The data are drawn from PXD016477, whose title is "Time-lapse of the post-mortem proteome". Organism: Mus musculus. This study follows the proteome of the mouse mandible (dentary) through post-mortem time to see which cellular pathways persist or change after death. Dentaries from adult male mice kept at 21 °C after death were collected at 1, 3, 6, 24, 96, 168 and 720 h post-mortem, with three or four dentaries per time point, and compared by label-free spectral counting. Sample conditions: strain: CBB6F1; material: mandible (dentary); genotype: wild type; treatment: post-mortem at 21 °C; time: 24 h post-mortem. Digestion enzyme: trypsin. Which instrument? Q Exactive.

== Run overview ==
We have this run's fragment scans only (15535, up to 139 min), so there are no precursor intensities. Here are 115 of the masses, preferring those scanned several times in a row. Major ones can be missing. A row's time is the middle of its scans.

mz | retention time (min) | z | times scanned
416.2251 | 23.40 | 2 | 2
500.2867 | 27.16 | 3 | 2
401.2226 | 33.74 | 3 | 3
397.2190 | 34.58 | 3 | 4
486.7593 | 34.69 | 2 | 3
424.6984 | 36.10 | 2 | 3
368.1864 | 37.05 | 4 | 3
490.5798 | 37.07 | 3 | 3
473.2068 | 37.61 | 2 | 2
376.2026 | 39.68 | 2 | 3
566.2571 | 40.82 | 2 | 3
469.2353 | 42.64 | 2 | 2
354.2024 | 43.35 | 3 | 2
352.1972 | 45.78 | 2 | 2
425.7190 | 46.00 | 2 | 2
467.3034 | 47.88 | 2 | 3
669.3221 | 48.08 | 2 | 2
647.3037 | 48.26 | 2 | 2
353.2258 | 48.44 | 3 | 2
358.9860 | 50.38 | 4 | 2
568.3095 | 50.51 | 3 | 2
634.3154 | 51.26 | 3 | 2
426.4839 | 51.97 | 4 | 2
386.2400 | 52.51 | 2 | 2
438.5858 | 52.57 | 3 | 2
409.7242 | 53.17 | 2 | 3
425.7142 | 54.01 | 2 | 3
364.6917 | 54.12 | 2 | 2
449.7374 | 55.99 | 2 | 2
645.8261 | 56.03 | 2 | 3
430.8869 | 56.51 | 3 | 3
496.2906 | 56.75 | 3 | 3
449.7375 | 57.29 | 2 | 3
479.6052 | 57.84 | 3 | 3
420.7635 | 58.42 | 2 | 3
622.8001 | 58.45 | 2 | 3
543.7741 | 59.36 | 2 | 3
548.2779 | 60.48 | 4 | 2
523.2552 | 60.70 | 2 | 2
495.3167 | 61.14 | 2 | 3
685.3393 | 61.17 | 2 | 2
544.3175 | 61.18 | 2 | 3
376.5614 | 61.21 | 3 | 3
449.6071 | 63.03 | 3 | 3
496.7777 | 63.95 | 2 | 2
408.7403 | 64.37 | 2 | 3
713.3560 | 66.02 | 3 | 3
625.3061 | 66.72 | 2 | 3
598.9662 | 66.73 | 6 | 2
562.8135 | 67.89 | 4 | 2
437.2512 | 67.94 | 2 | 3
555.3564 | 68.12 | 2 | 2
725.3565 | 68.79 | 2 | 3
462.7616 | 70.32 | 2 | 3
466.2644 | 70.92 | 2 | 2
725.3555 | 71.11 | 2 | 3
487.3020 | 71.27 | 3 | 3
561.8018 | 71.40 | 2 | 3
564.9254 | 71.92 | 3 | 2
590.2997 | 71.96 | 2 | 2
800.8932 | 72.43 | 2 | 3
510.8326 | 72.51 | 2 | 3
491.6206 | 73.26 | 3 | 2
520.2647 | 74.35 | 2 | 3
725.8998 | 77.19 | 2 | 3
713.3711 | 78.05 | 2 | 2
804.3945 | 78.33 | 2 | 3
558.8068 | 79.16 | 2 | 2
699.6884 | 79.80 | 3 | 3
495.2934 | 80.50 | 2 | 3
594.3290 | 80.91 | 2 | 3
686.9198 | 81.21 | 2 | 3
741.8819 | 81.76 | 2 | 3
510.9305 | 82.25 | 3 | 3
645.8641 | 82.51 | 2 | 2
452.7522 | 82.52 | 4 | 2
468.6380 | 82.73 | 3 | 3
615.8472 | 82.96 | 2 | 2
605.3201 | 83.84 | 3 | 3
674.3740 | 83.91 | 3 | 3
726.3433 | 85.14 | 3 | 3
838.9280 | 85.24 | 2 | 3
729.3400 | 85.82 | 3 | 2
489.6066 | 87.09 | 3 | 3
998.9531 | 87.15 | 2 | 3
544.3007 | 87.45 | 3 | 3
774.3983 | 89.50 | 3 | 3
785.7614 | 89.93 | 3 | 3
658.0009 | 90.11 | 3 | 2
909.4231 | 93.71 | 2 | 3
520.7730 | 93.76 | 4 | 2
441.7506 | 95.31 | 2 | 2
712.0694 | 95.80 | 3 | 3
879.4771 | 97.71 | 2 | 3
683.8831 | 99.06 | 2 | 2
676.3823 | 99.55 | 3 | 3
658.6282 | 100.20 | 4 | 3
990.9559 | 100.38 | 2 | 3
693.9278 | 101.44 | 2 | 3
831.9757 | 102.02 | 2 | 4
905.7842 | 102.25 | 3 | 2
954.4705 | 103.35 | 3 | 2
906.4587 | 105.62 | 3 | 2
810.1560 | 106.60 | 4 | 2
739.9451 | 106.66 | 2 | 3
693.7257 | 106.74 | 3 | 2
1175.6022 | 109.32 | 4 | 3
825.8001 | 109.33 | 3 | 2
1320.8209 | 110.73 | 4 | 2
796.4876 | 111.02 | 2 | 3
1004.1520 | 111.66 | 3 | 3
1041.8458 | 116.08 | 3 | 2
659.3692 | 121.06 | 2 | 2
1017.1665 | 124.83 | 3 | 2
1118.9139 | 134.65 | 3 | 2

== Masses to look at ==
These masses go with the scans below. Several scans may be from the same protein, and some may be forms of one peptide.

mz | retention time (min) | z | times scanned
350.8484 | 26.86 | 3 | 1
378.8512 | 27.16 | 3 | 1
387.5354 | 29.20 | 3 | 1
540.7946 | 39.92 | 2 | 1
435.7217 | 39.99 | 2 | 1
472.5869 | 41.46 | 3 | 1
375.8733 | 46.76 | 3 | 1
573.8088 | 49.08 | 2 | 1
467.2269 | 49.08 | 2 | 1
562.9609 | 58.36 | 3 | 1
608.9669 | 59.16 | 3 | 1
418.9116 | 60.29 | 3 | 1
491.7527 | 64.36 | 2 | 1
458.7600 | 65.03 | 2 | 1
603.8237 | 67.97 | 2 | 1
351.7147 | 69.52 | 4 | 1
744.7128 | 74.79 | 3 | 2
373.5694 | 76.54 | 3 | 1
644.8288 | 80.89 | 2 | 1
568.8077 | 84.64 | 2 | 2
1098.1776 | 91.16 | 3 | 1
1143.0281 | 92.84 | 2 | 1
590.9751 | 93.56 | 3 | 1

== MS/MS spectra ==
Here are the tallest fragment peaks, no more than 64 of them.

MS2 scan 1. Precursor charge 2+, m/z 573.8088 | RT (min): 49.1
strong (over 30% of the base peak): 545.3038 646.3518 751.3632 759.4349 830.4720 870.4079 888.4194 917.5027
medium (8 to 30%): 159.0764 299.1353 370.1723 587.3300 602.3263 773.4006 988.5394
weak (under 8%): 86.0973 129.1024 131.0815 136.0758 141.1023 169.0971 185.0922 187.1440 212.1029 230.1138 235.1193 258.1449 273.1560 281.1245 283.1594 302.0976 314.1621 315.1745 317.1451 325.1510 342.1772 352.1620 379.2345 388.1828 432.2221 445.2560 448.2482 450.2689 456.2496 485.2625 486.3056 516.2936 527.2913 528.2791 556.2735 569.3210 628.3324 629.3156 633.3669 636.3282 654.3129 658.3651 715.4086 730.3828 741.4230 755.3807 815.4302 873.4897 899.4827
Suggested sequence: SAASAITPSVSR (confidence 99%)
What each peak is: 86.0973 [immonium L/I]; 131.0815 [a2]; 159.0764 [b2]; 185.0922 [int. PS]; 212.1029 [b3-H2O]; 230.1138 [b3]; 299.1353 [b4-H2O]; 317.1451 [b4]; 370.1723 [b5-H2O]; 388.1828 [b5]; 448.2482 [y4]; 527.2913 [y5-H2O]; 528.2791 [y5-NH3]; 545.3038 [y5]; 646.3518 [y6]; 741.4230 [y7-H2O]; 759.4349 [y7]; 830.4720 [y8]; 917.5027 [y9]; 988.5394 [y10]

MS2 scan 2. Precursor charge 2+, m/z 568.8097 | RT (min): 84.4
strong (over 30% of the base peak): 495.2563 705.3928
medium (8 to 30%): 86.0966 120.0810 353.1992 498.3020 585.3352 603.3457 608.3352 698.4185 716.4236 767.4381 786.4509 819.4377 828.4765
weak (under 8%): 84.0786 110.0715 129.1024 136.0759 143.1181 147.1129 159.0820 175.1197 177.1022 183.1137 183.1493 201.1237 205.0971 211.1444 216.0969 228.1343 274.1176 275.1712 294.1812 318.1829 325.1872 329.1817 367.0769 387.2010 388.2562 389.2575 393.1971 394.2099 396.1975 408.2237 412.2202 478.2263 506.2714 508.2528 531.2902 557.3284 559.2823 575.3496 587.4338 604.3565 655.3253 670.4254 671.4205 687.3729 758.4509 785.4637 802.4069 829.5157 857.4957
Suggested sequence: FGINPISNFK (confidence 99%)
What each peak is: 86.0966 [immonium L/I]; 120.0810 [immonium F]; 129.1024 [y1-H2O]; 147.1129 [y1]; 177.1022 [a2]; 183.1137 [int. IS-H2O]; 183.1493 [int. PI-CO]; 201.1237 [int. IS]; 205.0971 [b2]; 211.1444 [int. PI]; 228.1343 [int. IN]; 294.1812 [y2]; 318.1829 [b3]; 325.1872 [int. INP]; 353.1992 [y6 2+]; 408.2237 [y3]; 412.2202 [int. NPIS]; 478.2263 [y4-NH3]; 495.2563 [y4]; 608.3352 [y5]; 705.3928 [y6]; 802.4069 [y7-NH3]; 819.4377 [y7]

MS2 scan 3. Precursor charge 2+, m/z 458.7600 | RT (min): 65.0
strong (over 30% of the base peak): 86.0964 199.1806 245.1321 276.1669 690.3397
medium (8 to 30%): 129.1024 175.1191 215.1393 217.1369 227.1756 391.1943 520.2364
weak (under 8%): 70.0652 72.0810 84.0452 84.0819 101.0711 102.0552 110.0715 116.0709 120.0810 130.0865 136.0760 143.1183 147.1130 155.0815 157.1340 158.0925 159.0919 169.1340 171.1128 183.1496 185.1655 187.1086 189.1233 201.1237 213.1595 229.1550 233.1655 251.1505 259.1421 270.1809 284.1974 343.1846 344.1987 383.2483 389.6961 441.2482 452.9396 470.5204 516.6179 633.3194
Suggested sequence: LLGLEDTR (confidence 99%)
What each peak is: 84.0452 [immonium E-H2O]; 86.0964 [immonium L/I]; 102.0552 [immonium E]; 143.1183 [int. LG-CO]; 158.0925 [y1-NH3]; 171.1128 [int. LG]; 175.1191 [y1]; 199.1806 [a2]; 227.1756 [b2]; 259.1421 [y2-NH3]; 276.1669 [y2]; 284.1974 [b3]; 391.1943 [y3]; 520.2364 [y4]; 633.3194 [y5]; 690.3397 [y6]

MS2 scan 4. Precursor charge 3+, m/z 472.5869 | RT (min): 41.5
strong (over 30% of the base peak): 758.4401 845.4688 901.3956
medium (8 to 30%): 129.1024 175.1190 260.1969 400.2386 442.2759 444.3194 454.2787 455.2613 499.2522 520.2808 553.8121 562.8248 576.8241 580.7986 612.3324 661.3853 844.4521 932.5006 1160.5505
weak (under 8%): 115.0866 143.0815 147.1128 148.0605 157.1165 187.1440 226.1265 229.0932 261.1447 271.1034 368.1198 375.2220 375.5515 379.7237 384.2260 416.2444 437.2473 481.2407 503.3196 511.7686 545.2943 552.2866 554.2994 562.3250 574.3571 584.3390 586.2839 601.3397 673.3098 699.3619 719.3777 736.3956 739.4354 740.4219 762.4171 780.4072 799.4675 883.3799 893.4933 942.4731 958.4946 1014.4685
Suggested sequence: AALGGNSSPSAKDIK (confidence 99%)
What each peak is: 115.0866 [a2]; 129.1024 [y1-H2O]; 143.0815 [b2]; 147.1128 [y1]; 229.0932 [int. GGN]; 260.1969 [y2]; 375.2220 [y3]; 379.7237 [y7 2+]; 384.2260 [int. PSAK]; 499.2522 [int. PSAKD]; 503.3196 [y4]; 552.2866 [y11 2+]; 574.3571 [y5]; 580.7986 [y12 2+]; 612.3324 [int. PSAKDI]; 661.3853 [y6]; 740.4219 [y7-H2O]; 758.4401 [y7]; 845.4688 [y8]; 932.5006 [y9]

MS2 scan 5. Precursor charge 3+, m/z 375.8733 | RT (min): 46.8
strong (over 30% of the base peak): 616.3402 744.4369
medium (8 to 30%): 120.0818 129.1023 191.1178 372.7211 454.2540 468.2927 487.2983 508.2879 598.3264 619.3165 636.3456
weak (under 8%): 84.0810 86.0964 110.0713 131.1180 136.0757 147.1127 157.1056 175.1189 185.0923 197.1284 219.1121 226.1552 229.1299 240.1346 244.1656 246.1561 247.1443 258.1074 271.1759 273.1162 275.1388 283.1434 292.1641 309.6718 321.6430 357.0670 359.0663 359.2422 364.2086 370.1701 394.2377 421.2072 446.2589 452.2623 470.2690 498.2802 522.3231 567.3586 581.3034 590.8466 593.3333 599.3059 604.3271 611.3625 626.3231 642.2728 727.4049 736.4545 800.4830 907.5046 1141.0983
Suggested sequence: AFYKEQLAR (confidence 99%)
What each peak is: 84.0810 [immonium K-NH3]; 86.0964 [immonium L/I]; 120.0818 [immonium F]; 136.0757 [immonium Y]; 175.1189 [y1]; 191.1178 [a2]; 219.1121 [b2]; 229.1299 [y2-NH3]; 246.1561 [y2]; 258.1074 [int. EQ]; 292.1641 [int. YK]; 359.2422 [y3]; 364.2086 [y6-NH3 2+]; 372.7211 [y6 2+]; 421.2072 [int. YKE]; 454.2540 [y7 2+]; 470.2690 [y4-NH3]; 487.2983 [y4]; 598.3264 [y5-H2O]; 616.3402 [y5]; 727.4049 [y6-NH3]; 744.4369 [y6]; 907.5046 [y7]

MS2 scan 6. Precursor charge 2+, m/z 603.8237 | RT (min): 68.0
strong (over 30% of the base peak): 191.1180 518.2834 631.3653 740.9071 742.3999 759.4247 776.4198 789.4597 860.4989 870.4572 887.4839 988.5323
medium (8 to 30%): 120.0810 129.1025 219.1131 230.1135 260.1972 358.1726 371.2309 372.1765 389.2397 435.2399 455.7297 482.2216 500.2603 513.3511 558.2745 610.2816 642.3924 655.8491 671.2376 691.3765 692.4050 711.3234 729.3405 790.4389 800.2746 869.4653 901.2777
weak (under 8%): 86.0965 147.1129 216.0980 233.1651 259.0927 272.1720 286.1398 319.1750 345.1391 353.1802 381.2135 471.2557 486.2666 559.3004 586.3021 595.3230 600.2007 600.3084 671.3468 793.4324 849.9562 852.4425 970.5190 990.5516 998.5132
Suggested sequence: no reliable match

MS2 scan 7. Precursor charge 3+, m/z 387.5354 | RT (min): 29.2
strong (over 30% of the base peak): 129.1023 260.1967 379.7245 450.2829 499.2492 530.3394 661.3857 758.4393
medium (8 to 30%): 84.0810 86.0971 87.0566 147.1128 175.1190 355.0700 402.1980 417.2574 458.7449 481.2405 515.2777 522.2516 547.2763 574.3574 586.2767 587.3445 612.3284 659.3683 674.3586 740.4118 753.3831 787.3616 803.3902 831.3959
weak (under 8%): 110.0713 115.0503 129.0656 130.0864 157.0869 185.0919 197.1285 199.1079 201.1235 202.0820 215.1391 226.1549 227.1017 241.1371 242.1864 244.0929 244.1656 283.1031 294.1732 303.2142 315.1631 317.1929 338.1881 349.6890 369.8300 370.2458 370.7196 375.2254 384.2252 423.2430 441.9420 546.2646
Against scan 4, this peptide measures about 255.15 Da lighter. The peaks in common include that scan's y1, y2, y3, y5, y6, y7 and y7 2+.
Suggested sequence: GGNSSPSAKDIK (confidence 99%)
What each peak is: 84.0810 [immonium K-NH3]; 86.0971 [immonium L/I]; 87.0566 [a2]; 115.0503 [b2]; 129.1023 [y1-H2O]; 130.0864 [y1-NH3]; 147.1128 [y1]; 242.1864 [y2-H2O]; 260.1967 [y2]; 370.7196 [y7-H2O 2+]; 375.2254 [y3]; 379.7245 [y7 2+]; 384.2252 [int. PSAK]; 402.1980 [int. SAKD]; 423.2430 [y8 2+]; 499.2492 [int. PSAKD]; 574.3574 [y5]; 661.3857 [y6]; 758.4393 [y7]

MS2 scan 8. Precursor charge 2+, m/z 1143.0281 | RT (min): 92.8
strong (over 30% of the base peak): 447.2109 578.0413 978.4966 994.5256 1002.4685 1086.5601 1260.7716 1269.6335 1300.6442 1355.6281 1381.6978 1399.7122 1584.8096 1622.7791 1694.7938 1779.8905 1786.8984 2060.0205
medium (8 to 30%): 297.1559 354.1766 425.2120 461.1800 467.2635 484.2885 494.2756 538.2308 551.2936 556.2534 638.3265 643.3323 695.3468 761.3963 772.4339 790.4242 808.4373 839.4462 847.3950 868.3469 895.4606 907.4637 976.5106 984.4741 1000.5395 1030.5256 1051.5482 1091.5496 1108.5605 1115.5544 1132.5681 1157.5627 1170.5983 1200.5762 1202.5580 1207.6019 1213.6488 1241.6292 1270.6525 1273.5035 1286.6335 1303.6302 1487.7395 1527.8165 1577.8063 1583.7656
Suggested sequence: GGGGLGLGSGLSVGGSGFSAGSSQGGMS (confidence 60%)
What each peak is: 461.1800 [y5-H2O]; 494.2756 [b7-H2O]; 551.2936 [b8-H2O]; 638.3265 [b9-H2O]; 695.3468 [b10-H2O]; 808.4373 [b11-H2O]; 868.3469 [y10]; 895.4606 [b12-H2O]; 994.5256 [b13-H2O]; 1051.5482 [b14-H2O]; 1108.5605 [b15-H2O]; 1270.6525 [b17]; 1273.5035 [y15]; 1399.7122 [b18-H2O]

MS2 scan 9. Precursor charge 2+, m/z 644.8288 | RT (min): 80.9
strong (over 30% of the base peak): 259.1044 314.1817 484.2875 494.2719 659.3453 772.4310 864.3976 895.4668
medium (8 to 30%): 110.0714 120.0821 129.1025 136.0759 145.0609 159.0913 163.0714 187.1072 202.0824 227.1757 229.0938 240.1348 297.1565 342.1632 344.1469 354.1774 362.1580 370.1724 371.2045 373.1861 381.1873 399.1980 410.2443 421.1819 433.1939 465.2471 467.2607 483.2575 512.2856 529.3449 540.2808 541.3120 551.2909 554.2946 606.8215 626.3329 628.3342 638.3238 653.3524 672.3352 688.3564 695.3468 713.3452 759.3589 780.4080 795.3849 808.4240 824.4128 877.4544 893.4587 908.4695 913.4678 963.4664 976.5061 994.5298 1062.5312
Suggested sequence: GGGGLGLGSGLSVGGSG (confidence 90%)
What each peak is: 145.0609 [y2-H2O]; 163.0714 [y2]; 202.0824 [y3-H2O]; 229.0938 [b4]; 259.1044 [y4-H2O]; 371.2045 [a6]; 381.1873 [b6-H2O]; 399.1980 [b6]; 484.2875 [a7]; 494.2719 [b7-H2O]; 512.2856 [b7]; 551.2909 [b8-H2O]; 638.3238 [b9-H2O]; 695.3468 [b10-H2O]; 713.3452 [b10]; 759.3589 [y10-H2O]; 808.4240 [b11-H2O]; 895.4668 [b12-H2O]; 913.4678 [b12]; 994.5298 [b13-H2O]

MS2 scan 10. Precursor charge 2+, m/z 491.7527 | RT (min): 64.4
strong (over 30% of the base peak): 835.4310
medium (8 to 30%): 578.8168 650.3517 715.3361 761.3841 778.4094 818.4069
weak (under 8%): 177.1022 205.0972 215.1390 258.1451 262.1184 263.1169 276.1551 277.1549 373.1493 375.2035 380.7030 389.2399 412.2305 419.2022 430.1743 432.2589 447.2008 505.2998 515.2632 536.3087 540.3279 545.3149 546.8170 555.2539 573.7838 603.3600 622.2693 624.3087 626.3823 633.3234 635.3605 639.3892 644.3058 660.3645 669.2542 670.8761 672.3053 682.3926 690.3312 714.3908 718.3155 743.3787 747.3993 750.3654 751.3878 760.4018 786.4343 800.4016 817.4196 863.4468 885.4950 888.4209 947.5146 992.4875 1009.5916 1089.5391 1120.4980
Suggested sequence: FGQNFLEK (confidence 99%)
What each peak is: 177.1022 [a2]; 205.0972 [b2]; 258.1451 [y2-H2O]; 262.1184 [int. NF]; 276.1551 [y2]; 375.2035 [int. NFL]; 380.7030 [y6-H2O 2+]; 389.2399 [y3]; 419.2022 [a4]; 430.1743 [b4-NH3]; 447.2008 [b4]; 536.3087 [y4]; 633.3234 [y5-NH3]; 650.3517 [y5]; 690.3312 [b6-NH3]; 760.4018 [y6-H2O]; 761.3841 [y6-NH3]; 778.4094 [y6]; 817.4196 [y7-H2O]; 818.4069 [y7-NH3]; 835.4310 [y7]

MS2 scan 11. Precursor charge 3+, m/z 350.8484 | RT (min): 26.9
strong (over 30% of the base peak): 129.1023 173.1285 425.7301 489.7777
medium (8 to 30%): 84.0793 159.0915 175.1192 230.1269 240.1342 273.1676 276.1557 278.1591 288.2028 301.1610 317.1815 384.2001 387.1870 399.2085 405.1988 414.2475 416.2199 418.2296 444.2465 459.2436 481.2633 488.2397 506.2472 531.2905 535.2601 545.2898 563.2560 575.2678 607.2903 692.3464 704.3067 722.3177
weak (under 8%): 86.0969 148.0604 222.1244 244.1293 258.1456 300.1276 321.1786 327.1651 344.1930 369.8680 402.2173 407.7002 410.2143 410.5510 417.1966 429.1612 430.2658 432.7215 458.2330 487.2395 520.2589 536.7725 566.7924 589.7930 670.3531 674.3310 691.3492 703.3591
Suggested sequence: none found

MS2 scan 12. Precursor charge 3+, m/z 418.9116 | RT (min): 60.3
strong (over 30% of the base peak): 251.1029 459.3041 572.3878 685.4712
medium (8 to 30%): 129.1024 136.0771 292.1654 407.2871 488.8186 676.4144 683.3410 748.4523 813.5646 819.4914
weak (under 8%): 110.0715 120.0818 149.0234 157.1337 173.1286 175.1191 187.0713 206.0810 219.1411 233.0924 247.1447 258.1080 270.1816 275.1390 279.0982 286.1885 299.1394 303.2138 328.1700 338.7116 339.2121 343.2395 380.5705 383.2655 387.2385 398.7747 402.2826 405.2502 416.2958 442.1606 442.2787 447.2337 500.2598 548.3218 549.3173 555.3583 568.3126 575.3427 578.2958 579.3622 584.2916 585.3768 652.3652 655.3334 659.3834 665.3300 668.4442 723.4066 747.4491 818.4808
Suggested sequence: DYYKILGVKR (confidence 99%)
What each peak is: 136.0771 [immonium Y]; 175.1191 [y1]; 251.1029 [a2]; 270.1816 [int. LGV]; 279.0982 [b2]; 286.1885 [y2-NH3]; 292.1654 [int. YK]; 303.2138 [y2]; 343.2395 [y6 2+]; 380.5705 [y9 3+]; 383.2655 [int. ILGV]; 398.7747 [y7-NH3 2+]; 402.2826 [y3]; 405.2502 [int. YKI]; 407.2871 [y7 2+]; 442.1606 [b3]; 442.2787 [y4-NH3]; 459.3041 [y4]; 488.8186 [y8 2+]; 555.3583 [y5-NH3]; 568.3126 [int. YYKI]; 572.3878 [y5]; 665.3300 [b5-H2O]; 668.4442 [y6-NH3]; 683.3410 [b5]; 685.4712 [y6]; 813.5646 [y7]

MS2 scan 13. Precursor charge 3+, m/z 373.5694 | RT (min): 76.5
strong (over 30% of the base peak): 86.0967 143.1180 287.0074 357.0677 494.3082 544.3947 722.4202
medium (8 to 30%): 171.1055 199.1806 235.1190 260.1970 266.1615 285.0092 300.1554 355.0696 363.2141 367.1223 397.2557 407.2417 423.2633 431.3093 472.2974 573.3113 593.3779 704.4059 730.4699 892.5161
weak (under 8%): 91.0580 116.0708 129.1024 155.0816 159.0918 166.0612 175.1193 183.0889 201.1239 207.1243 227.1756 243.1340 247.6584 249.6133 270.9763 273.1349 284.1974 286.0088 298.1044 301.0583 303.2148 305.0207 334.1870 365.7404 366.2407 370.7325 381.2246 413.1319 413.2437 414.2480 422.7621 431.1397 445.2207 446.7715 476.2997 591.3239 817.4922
Suggested sequence: LIGIEVPHKL (confidence 99%)
What each peak is: 86.0967 [immonium L/I]; 199.1806 [a2]; 227.1756 [b2]; 247.6584 [y4 2+]; 260.1970 [y2]; 284.1974 [b3]; 300.1554 [int. GIE]; 334.1870 [int. VPH]; 363.2141 [int. PHK]; 397.2557 [y3]; 446.7715 [y8 2+]; 476.2997 [y4-H2O]; 494.3082 [y4]; 593.3779 [y5]; 704.4059 [y6-H2O]; 722.4202 [y6]; 817.4922 [y7-H2O]

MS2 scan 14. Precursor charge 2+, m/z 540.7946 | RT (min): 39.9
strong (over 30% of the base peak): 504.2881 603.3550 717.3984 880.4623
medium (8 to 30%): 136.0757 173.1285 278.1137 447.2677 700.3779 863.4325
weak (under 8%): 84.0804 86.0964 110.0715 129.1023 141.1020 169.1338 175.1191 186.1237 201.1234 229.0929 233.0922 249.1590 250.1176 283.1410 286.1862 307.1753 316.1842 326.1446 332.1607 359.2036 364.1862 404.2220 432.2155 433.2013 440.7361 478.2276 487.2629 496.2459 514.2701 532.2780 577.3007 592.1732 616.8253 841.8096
Suggested sequence: SLYNVGGSKR (confidence 99%)
What each peak is: 84.0804 [immonium K-NH3]; 86.0964 [immonium L/I]; 136.0757 [immonium Y]; 173.1285 [a2]; 175.1191 [y1]; 201.1234 [b2]; 250.1176 [int. YN-CO]; 278.1137 [int. YN]; 286.1862 [y2-NH3]; 359.2036 [y7 2+]; 364.1862 [b3]; 440.7361 [y8 2+]; 447.2677 [y4]; 478.2276 [b4]; 487.2629 [y5-NH3]; 504.2881 [y5]; 532.2780 [prec-NH3 2+]; 577.3007 [b5]; 603.3550 [y6]; 700.3779 [y7-NH3]; 717.3984 [y7]; 863.4325 [y8-NH3]; 880.4623 [y8]

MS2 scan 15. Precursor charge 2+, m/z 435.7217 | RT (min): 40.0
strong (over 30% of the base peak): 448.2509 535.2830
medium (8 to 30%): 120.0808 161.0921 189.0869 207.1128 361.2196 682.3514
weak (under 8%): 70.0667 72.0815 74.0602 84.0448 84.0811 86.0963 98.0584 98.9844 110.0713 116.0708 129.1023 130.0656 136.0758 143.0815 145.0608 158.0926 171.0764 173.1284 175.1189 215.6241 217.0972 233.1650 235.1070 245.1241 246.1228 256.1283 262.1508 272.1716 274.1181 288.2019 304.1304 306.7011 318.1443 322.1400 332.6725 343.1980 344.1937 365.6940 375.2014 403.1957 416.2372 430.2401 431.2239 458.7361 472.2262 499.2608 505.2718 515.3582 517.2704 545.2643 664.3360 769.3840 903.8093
Suggested sequence: TSFSSVSR (confidence 99%)
What each peak is: 72.0815 [immonium V]; 74.0602 [a1]; 120.0808 [immonium F]; 158.0926 [y1-NH3]; 161.0921 [a2]; 171.0764 [b2-H2O]; 175.1189 [y1]; 189.0869 [b2]; 207.1128 [int. SF-CO]; 215.6241 [y4-H2O 2+]; 217.0972 [int. SF-H2O]; 235.1070 [int. SF]; 245.1241 [y2-NH3]; 262.1508 [y2]; 304.1304 [int. SFS-H2O]; 318.1443 [b3-H2O]; 322.1400 [int. SFS]; 332.6725 [y6-H2O 2+]; 344.1937 [y3-NH3]; 361.2196 [y3]; 430.2401 [y4-H2O]; 431.2239 [y4-NH3]; 448.2509 [y4]; 517.2704 [y5-H2O]; 535.2830 [y5]; 664.3360 [y6-H2O]; 682.3514 [y6]; 769.3840 [y7]

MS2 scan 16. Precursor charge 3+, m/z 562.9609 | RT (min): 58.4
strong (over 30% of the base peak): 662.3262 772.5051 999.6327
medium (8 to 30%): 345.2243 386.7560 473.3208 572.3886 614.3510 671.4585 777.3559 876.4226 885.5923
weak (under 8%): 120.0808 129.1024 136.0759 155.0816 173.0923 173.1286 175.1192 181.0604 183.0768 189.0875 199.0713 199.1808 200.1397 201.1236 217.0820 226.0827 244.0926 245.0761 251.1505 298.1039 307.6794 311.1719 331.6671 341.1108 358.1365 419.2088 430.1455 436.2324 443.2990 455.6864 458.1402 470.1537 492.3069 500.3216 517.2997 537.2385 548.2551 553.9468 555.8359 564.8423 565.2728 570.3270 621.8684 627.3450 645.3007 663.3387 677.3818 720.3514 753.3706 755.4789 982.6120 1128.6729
Suggested sequence: EADENENITVVKGIR (confidence 99%)
What each peak is: 173.0923 [a2]; 173.1286 [int. TV-CO]; 175.1192 [y1]; 183.0768 [b2-H2O]; 201.1236 [int. TV]; 217.0820 [int. DE-CO]; 226.0827 [int. EN-H2O]; 244.0926 [int. EN]; 245.0761 [int. DE]; 298.1039 [b3-H2O]; 345.2243 [y3]; 358.1365 [int. NEN]; 386.7560 [y7 2+]; 443.2990 [y8 2+]; 473.3208 [y4]; 500.3216 [y9 2+]; 555.8359 [y10-H2O 2+]; 564.8423 [y10 2+]; 572.3886 [y5]; 621.8684 [y11 2+]; 671.4585 [y6]; 677.3818 [y12-H2O 2+]; 755.4789 [y7-NH3]; 772.5051 [y7]; 885.5923 [y8]; 982.6120 [y9-NH3]; 999.6327 [y9]; 1128.6729 [y10]

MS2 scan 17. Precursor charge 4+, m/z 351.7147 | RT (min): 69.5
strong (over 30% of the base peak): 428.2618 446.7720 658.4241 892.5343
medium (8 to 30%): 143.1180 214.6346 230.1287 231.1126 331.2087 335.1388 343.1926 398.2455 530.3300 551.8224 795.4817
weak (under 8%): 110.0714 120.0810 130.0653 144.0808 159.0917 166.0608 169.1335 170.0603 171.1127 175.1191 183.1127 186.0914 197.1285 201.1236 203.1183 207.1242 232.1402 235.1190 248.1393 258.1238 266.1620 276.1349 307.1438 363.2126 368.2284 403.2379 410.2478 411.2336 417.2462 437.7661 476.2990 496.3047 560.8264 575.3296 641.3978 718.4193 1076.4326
Suggested sequence: IGIEVPHKLLER (confidence 99%)
What each peak is: 110.0714 [immonium H]; 143.1180 [a2]; 169.1335 [int. VP-CO]; 171.1127 [b2]; 175.1191 [y1]; 197.1285 [int. VP]; 207.1242 [int. PH-CO]; 235.1190 [int. PH]; 266.1620 [int. HK]; 331.2087 [y8 3+]; 363.2126 [int. PHK]; 398.2455 [y6 2+]; 417.2462 [y3]; 446.7720 [y7 2+]; 476.2990 [int. PHKL]; 496.3047 [y8 2+]; 530.3300 [y4]; 551.8224 [y9-H2O 2+]; 560.8264 [y9 2+]; 641.3978 [y5-NH3]; 658.4241 [y5]; 795.4817 [y6]; 892.5343 [y7]

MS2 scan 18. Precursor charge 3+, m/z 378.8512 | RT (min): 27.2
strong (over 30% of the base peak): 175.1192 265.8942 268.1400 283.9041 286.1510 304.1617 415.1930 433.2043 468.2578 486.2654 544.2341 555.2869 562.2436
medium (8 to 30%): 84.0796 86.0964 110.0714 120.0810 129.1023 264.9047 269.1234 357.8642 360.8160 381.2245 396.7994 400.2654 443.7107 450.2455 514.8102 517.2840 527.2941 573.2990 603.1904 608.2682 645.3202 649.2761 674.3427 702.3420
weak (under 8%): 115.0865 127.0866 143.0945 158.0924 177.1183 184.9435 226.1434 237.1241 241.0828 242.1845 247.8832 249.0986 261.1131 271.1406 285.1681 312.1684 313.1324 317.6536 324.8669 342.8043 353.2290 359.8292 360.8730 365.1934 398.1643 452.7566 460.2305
Suggested sequence: ERISSEEER (confidence 99%)
What each peak is: 86.0964 [immonium L/I]; 158.0924 [y1-NH3]; 175.1192 [y1]; 268.1400 [b2-H2O]; 269.1234 [b2-NH3]; 286.1510 [b2]; 304.1617 [y2]; 381.2245 [b3-H2O]; 415.1930 [y3-H2O]; 433.2043 [y3]; 468.2578 [b4-H2O]; 486.2654 [b4]; 544.2341 [y4-H2O]; 555.2869 [b5-H2O]; 562.2436 [y4]; 573.2990 [b5]; 649.2761 [y5]; 674.3427 [a6]; 702.3420 [b6]

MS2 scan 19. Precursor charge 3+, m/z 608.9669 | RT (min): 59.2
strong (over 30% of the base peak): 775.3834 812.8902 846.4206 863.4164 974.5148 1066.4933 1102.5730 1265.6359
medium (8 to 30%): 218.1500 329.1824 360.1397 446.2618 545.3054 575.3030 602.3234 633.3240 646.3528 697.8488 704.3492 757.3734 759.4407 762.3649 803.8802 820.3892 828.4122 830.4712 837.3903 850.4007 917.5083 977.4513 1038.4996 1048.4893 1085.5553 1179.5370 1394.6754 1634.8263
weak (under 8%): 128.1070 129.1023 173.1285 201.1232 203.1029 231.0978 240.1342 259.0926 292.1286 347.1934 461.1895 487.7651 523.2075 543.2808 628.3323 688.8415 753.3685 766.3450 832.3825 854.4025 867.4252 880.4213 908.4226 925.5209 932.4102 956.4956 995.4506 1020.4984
Suggested sequence: VTTEEYQKAAEEVEAK (confidence 99%)
What each peak is: 129.1023 [y1-H2O]; 173.1285 [a2]; 201.1232 [b2]; 203.1029 [int. TT]; 218.1500 [y2]; 231.0978 [int. TE]; 259.0926 [int. EE]; 292.1286 [int. YQ]; 329.1824 [y3-H2O]; 347.1934 [y3]; 360.1397 [int. TEE]; 446.2618 [y4]; 461.1895 [int. TTEE]; 487.7651 [y9 2+]; 523.2075 [int. TEEY]; 543.2808 [y10-NH3 2+]; 575.3030 [y5]; 633.3240 [y11 2+]; 688.8415 [y12-H2O 2+]; 697.8488 [y12 2+]; 704.3492 [y6]; 757.3734 [y7-H2O]; 762.3649 [y13 2+]; 775.3834 [y7]; 803.8802 [y14-H2O 2+]; 812.8902 [y14 2+]; 828.4122 [y8-H2O]; 846.4206 [y8]; 854.4025 [y15-H2O 2+]; 863.4164 [y15 2+]; 956.4956 [y9-H2O]; 974.5148 [y9]; 1085.5553 [y10-NH3]; 1102.5730 [y10]; 1265.6359 [y11]; 1394.6754 [y12]

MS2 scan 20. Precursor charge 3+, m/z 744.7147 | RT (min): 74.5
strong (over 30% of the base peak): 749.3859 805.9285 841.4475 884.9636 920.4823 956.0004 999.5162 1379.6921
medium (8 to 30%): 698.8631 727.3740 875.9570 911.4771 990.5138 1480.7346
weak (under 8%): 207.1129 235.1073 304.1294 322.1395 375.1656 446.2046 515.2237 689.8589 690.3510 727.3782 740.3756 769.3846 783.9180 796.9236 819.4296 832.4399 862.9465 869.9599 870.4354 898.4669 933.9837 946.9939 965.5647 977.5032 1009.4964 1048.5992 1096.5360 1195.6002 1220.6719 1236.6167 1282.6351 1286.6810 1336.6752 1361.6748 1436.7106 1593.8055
Suggested sequence: SFSAASAITPSVSRTSFSSVSR (confidence 90%)
What each peak is: 207.1129 [a2]; 235.1073 [b2]; 304.1294 [b3-H2O]; 322.1395 [b3]; 375.1656 [b4-H2O]; 446.2046 [b5-H2O]; 689.8589 [y13-H2O 2+]; 690.3510 [y13-NH3 2+]; 698.8631 [y13 2+]; 740.3756 [y14-H2O 2+]; 749.3859 [y14 2+]; 769.3846 [y7]; 796.9236 [y15-H2O 2+]; 805.9285 [y15 2+]; 832.4399 [y16-H2O 2+]; 841.4475 [y16 2+]; 870.4354 [y8]; 875.9570 [y17-H2O 2+]; 884.9636 [y17 2+]; 911.4771 [y18-H2O 2+]; 920.4823 [y18 2+]; 946.9939 [y19-H2O 2+]; 956.0004 [y19 2+]; 990.5138 [y20-H2O 2+]; 999.5162 [y20 2+]; 1096.5360 [y10-NH3]; 1195.6002 [y11-NH3]; 1282.6351 [y12-NH3]; 1379.6921 [y13-NH3]; 1480.7346 [y14-NH3]

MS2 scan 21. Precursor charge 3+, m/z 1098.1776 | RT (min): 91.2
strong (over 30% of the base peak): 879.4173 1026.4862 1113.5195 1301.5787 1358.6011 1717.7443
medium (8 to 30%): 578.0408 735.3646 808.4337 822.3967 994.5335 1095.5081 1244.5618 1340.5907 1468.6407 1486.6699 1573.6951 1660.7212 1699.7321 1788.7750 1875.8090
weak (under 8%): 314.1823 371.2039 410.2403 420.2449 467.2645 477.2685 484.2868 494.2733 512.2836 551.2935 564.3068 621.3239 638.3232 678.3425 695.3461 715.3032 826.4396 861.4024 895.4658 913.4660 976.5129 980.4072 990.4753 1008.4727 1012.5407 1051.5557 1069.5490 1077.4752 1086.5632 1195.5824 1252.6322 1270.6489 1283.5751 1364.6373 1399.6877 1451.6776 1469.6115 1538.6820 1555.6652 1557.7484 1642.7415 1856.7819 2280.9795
Suggested sequence: GGGGLGLGSGLSVGGSGFSAGSSQGGMSFGSGGGSGSSVK (confidence 99%)
What each peak is: 420.2449 [y4]; 477.2685 [y5]; 484.2868 [a7]; 494.2733 [b7-H2O]; 512.2836 [b7]; 551.2935 [b8-H2O]; 564.3068 [y6]; 621.3239 [y7]; 638.3232 [b9-H2O]; 678.3425 [y8]; 695.3461 [b10-H2O]; 735.3646 [y9]; 808.4337 [b11-H2O]; 822.3967 [y10]; 826.4396 [b11]; 861.4024 [y11-H2O]; 879.4173 [y11]; 895.4658 [b12-H2O]; 913.4660 [b12]; 994.5335 [b13-H2O]; 1008.4727 [y12-H2O]; 1012.5407 [b13]; 1026.4862 [y12]; 1051.5557 [b14-H2O]; 1095.5081 [y13-H2O]; 1113.5195 [y13]; 1244.5618 [y14]; 1252.6322 [b17-H2O]; 1270.6489 [b17]; 1283.5751 [y15-H2O]; 1301.5787 [y15]; 1340.5907 [y16-H2O]; 1358.6011 [y16]; 1399.6877 [b18-H2O]; 1468.6407 [y17-H2O]; 1486.6699 [y17]; 1555.6652 [y18-H2O]; 1557.7484 [b20-H2O]; 1573.6951 [y18]; 1660.7212 [y19]; 1699.7321 [y20-H2O]; 1717.7443 [y20]; 1788.7750 [y21]; 1875.8090 [y22]; 2280.9795 [y27]

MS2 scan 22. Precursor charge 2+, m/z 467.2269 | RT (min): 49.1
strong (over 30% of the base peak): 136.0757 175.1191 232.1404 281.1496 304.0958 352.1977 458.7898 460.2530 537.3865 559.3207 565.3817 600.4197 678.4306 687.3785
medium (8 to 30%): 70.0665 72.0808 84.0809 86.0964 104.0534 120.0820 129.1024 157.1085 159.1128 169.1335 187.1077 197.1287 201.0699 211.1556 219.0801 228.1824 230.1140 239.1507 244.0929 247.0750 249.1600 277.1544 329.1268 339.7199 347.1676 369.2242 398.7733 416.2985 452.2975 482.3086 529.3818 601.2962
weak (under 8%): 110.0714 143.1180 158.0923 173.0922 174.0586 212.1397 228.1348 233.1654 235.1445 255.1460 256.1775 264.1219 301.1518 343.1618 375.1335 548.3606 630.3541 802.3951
Suggested sequence: MDGAVLDGR (confidence 99%)
What each peak is: 72.0808 [immonium V]; 86.0964 [immonium L/I]; 104.0534 [immonium M]; 157.1085 [y1-H2O]; 158.0923 [y1-NH3]; 175.1191 [y1]; 219.0801 [a2]; 228.1348 [int. GAV]; 232.1404 [y2]; 244.0929 [int. DGA]; 247.0750 [b2]; 304.0958 [b3]; 343.1618 [int. DGAV]; 347.1676 [y3]; 375.1335 [b4]; 460.2530 [y4]; 559.3207 [y5]; 630.3541 [y6]; 687.3785 [y7]

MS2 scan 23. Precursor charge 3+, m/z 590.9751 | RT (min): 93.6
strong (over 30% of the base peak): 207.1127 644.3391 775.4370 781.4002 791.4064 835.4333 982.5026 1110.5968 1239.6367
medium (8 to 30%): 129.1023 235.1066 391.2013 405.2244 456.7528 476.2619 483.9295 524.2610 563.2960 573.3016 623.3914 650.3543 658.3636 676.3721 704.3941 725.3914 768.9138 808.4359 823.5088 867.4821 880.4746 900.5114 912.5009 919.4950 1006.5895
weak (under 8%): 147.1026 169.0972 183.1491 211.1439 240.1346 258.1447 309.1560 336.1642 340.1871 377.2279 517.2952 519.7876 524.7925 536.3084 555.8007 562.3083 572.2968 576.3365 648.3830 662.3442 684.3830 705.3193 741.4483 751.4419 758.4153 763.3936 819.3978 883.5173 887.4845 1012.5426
Against scan 10, the neutral mass is about 788.41 Da heavier. Recurring here: that scan's y4, y5 and y7.
Suggested sequence: SFSPLEKFGQNFLEK (confidence 99%)
What each peak is: 129.1023 [y1-H2O]; 207.1127 [a2]; 235.1066 [b2]; 258.1447 [y2-H2O]; 340.1871 [int. PLE]; 483.9295 [y12 3+]; 536.3084 [y4]; 555.8007 [y9 2+]; 650.3543 [y5]; 725.3914 [y12 2+]; 768.9138 [y13 2+]; 835.4333 [y7]; 982.5026 [y8]; 1110.5968 [y9]; 1239.6367 [y10]

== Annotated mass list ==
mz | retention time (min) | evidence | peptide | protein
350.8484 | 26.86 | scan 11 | unassigned | -
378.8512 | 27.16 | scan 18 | ERISSEEER | Chchd3
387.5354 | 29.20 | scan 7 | GGNSSPSAKDIK | Rplp2
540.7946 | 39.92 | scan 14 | SLYNVGGSKR | Krt5 (or a close relative), a contaminant
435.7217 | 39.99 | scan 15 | TSFSSVSR | Krt5 (or a close relative), a contaminant
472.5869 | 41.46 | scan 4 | AALGGNSSPSAKDIK | Rplp2
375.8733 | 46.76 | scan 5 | AFYKEQLAR | Chchd3
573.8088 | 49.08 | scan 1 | SAASAITPSVSR | Krt5 (or a close relative), a contaminant
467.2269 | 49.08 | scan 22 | MDGAVLDGR | Srsf2
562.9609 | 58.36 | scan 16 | EADENENITVVKGIR | Chchd3
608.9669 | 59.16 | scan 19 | VTTEEYQKAAEEVEAK | Chchd3
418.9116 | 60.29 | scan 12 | DYYKILGVKR | Dnajc3
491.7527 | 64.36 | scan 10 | FGQNFLEK | Srl
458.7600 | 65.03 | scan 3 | LLGLEDTR | Srl
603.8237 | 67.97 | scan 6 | unassigned | -
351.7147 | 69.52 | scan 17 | IGIEVPHKLLER | Srl
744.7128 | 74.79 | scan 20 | SFSAASAITPSVSRTSFSSVSR | Krt5 (or a close relative), a contaminant
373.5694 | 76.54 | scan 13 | LIGIEVPHKL | Srl
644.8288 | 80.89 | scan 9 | GGGGLGLGSGLSVGGSG | Krt5 (or a close relative), a contaminant
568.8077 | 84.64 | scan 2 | FGINPISNFK | Srl
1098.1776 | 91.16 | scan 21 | GGGGLGLGSGLSVGGSGFSAGSSQGGMSFGSGGGSGSSVK | Krt5 (or a close relative), a contaminant
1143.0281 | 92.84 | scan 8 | GGGGLGLGSGLSVGGSGFSAGSSQGGMS (uncertain) | Krt5 (or a close relative), a contaminant, if the peptide is right
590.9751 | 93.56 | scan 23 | SFSPLEKFGQNFLEK | Srl

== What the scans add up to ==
- Scans 1, 9, 14, 15, 20 and 21: 6 peptides of Keratin, type II cytoskeletal 5 (Krt5, Q922U2), a common contaminant. These scans cover residues 16-37, 61-70 and 527-566 of its 580 residues. Scan 8 may belong here too.
- Scans 2, 3, 10, 13, 17 and 23: 6 peptides of Sarcalumenin (Srl, Q7TQ48). These scans cover residues 112-119, 157-184 and 404-413 of its 472 residues.
- Scans 4 and 7: 2 peptides of Large ribosomal subunit protein P2 (Rplp2, P99027). These scans cover residues 10-24 of its 115 residues.
- Scans 5, 16, 18 and 19: 4 peptides of MICOS complex subunit Mic19 (Chchd3, Q9CRB9). These scans cover residues 13-27, 109-117, 139-147 and 158-173 of its 227 residues.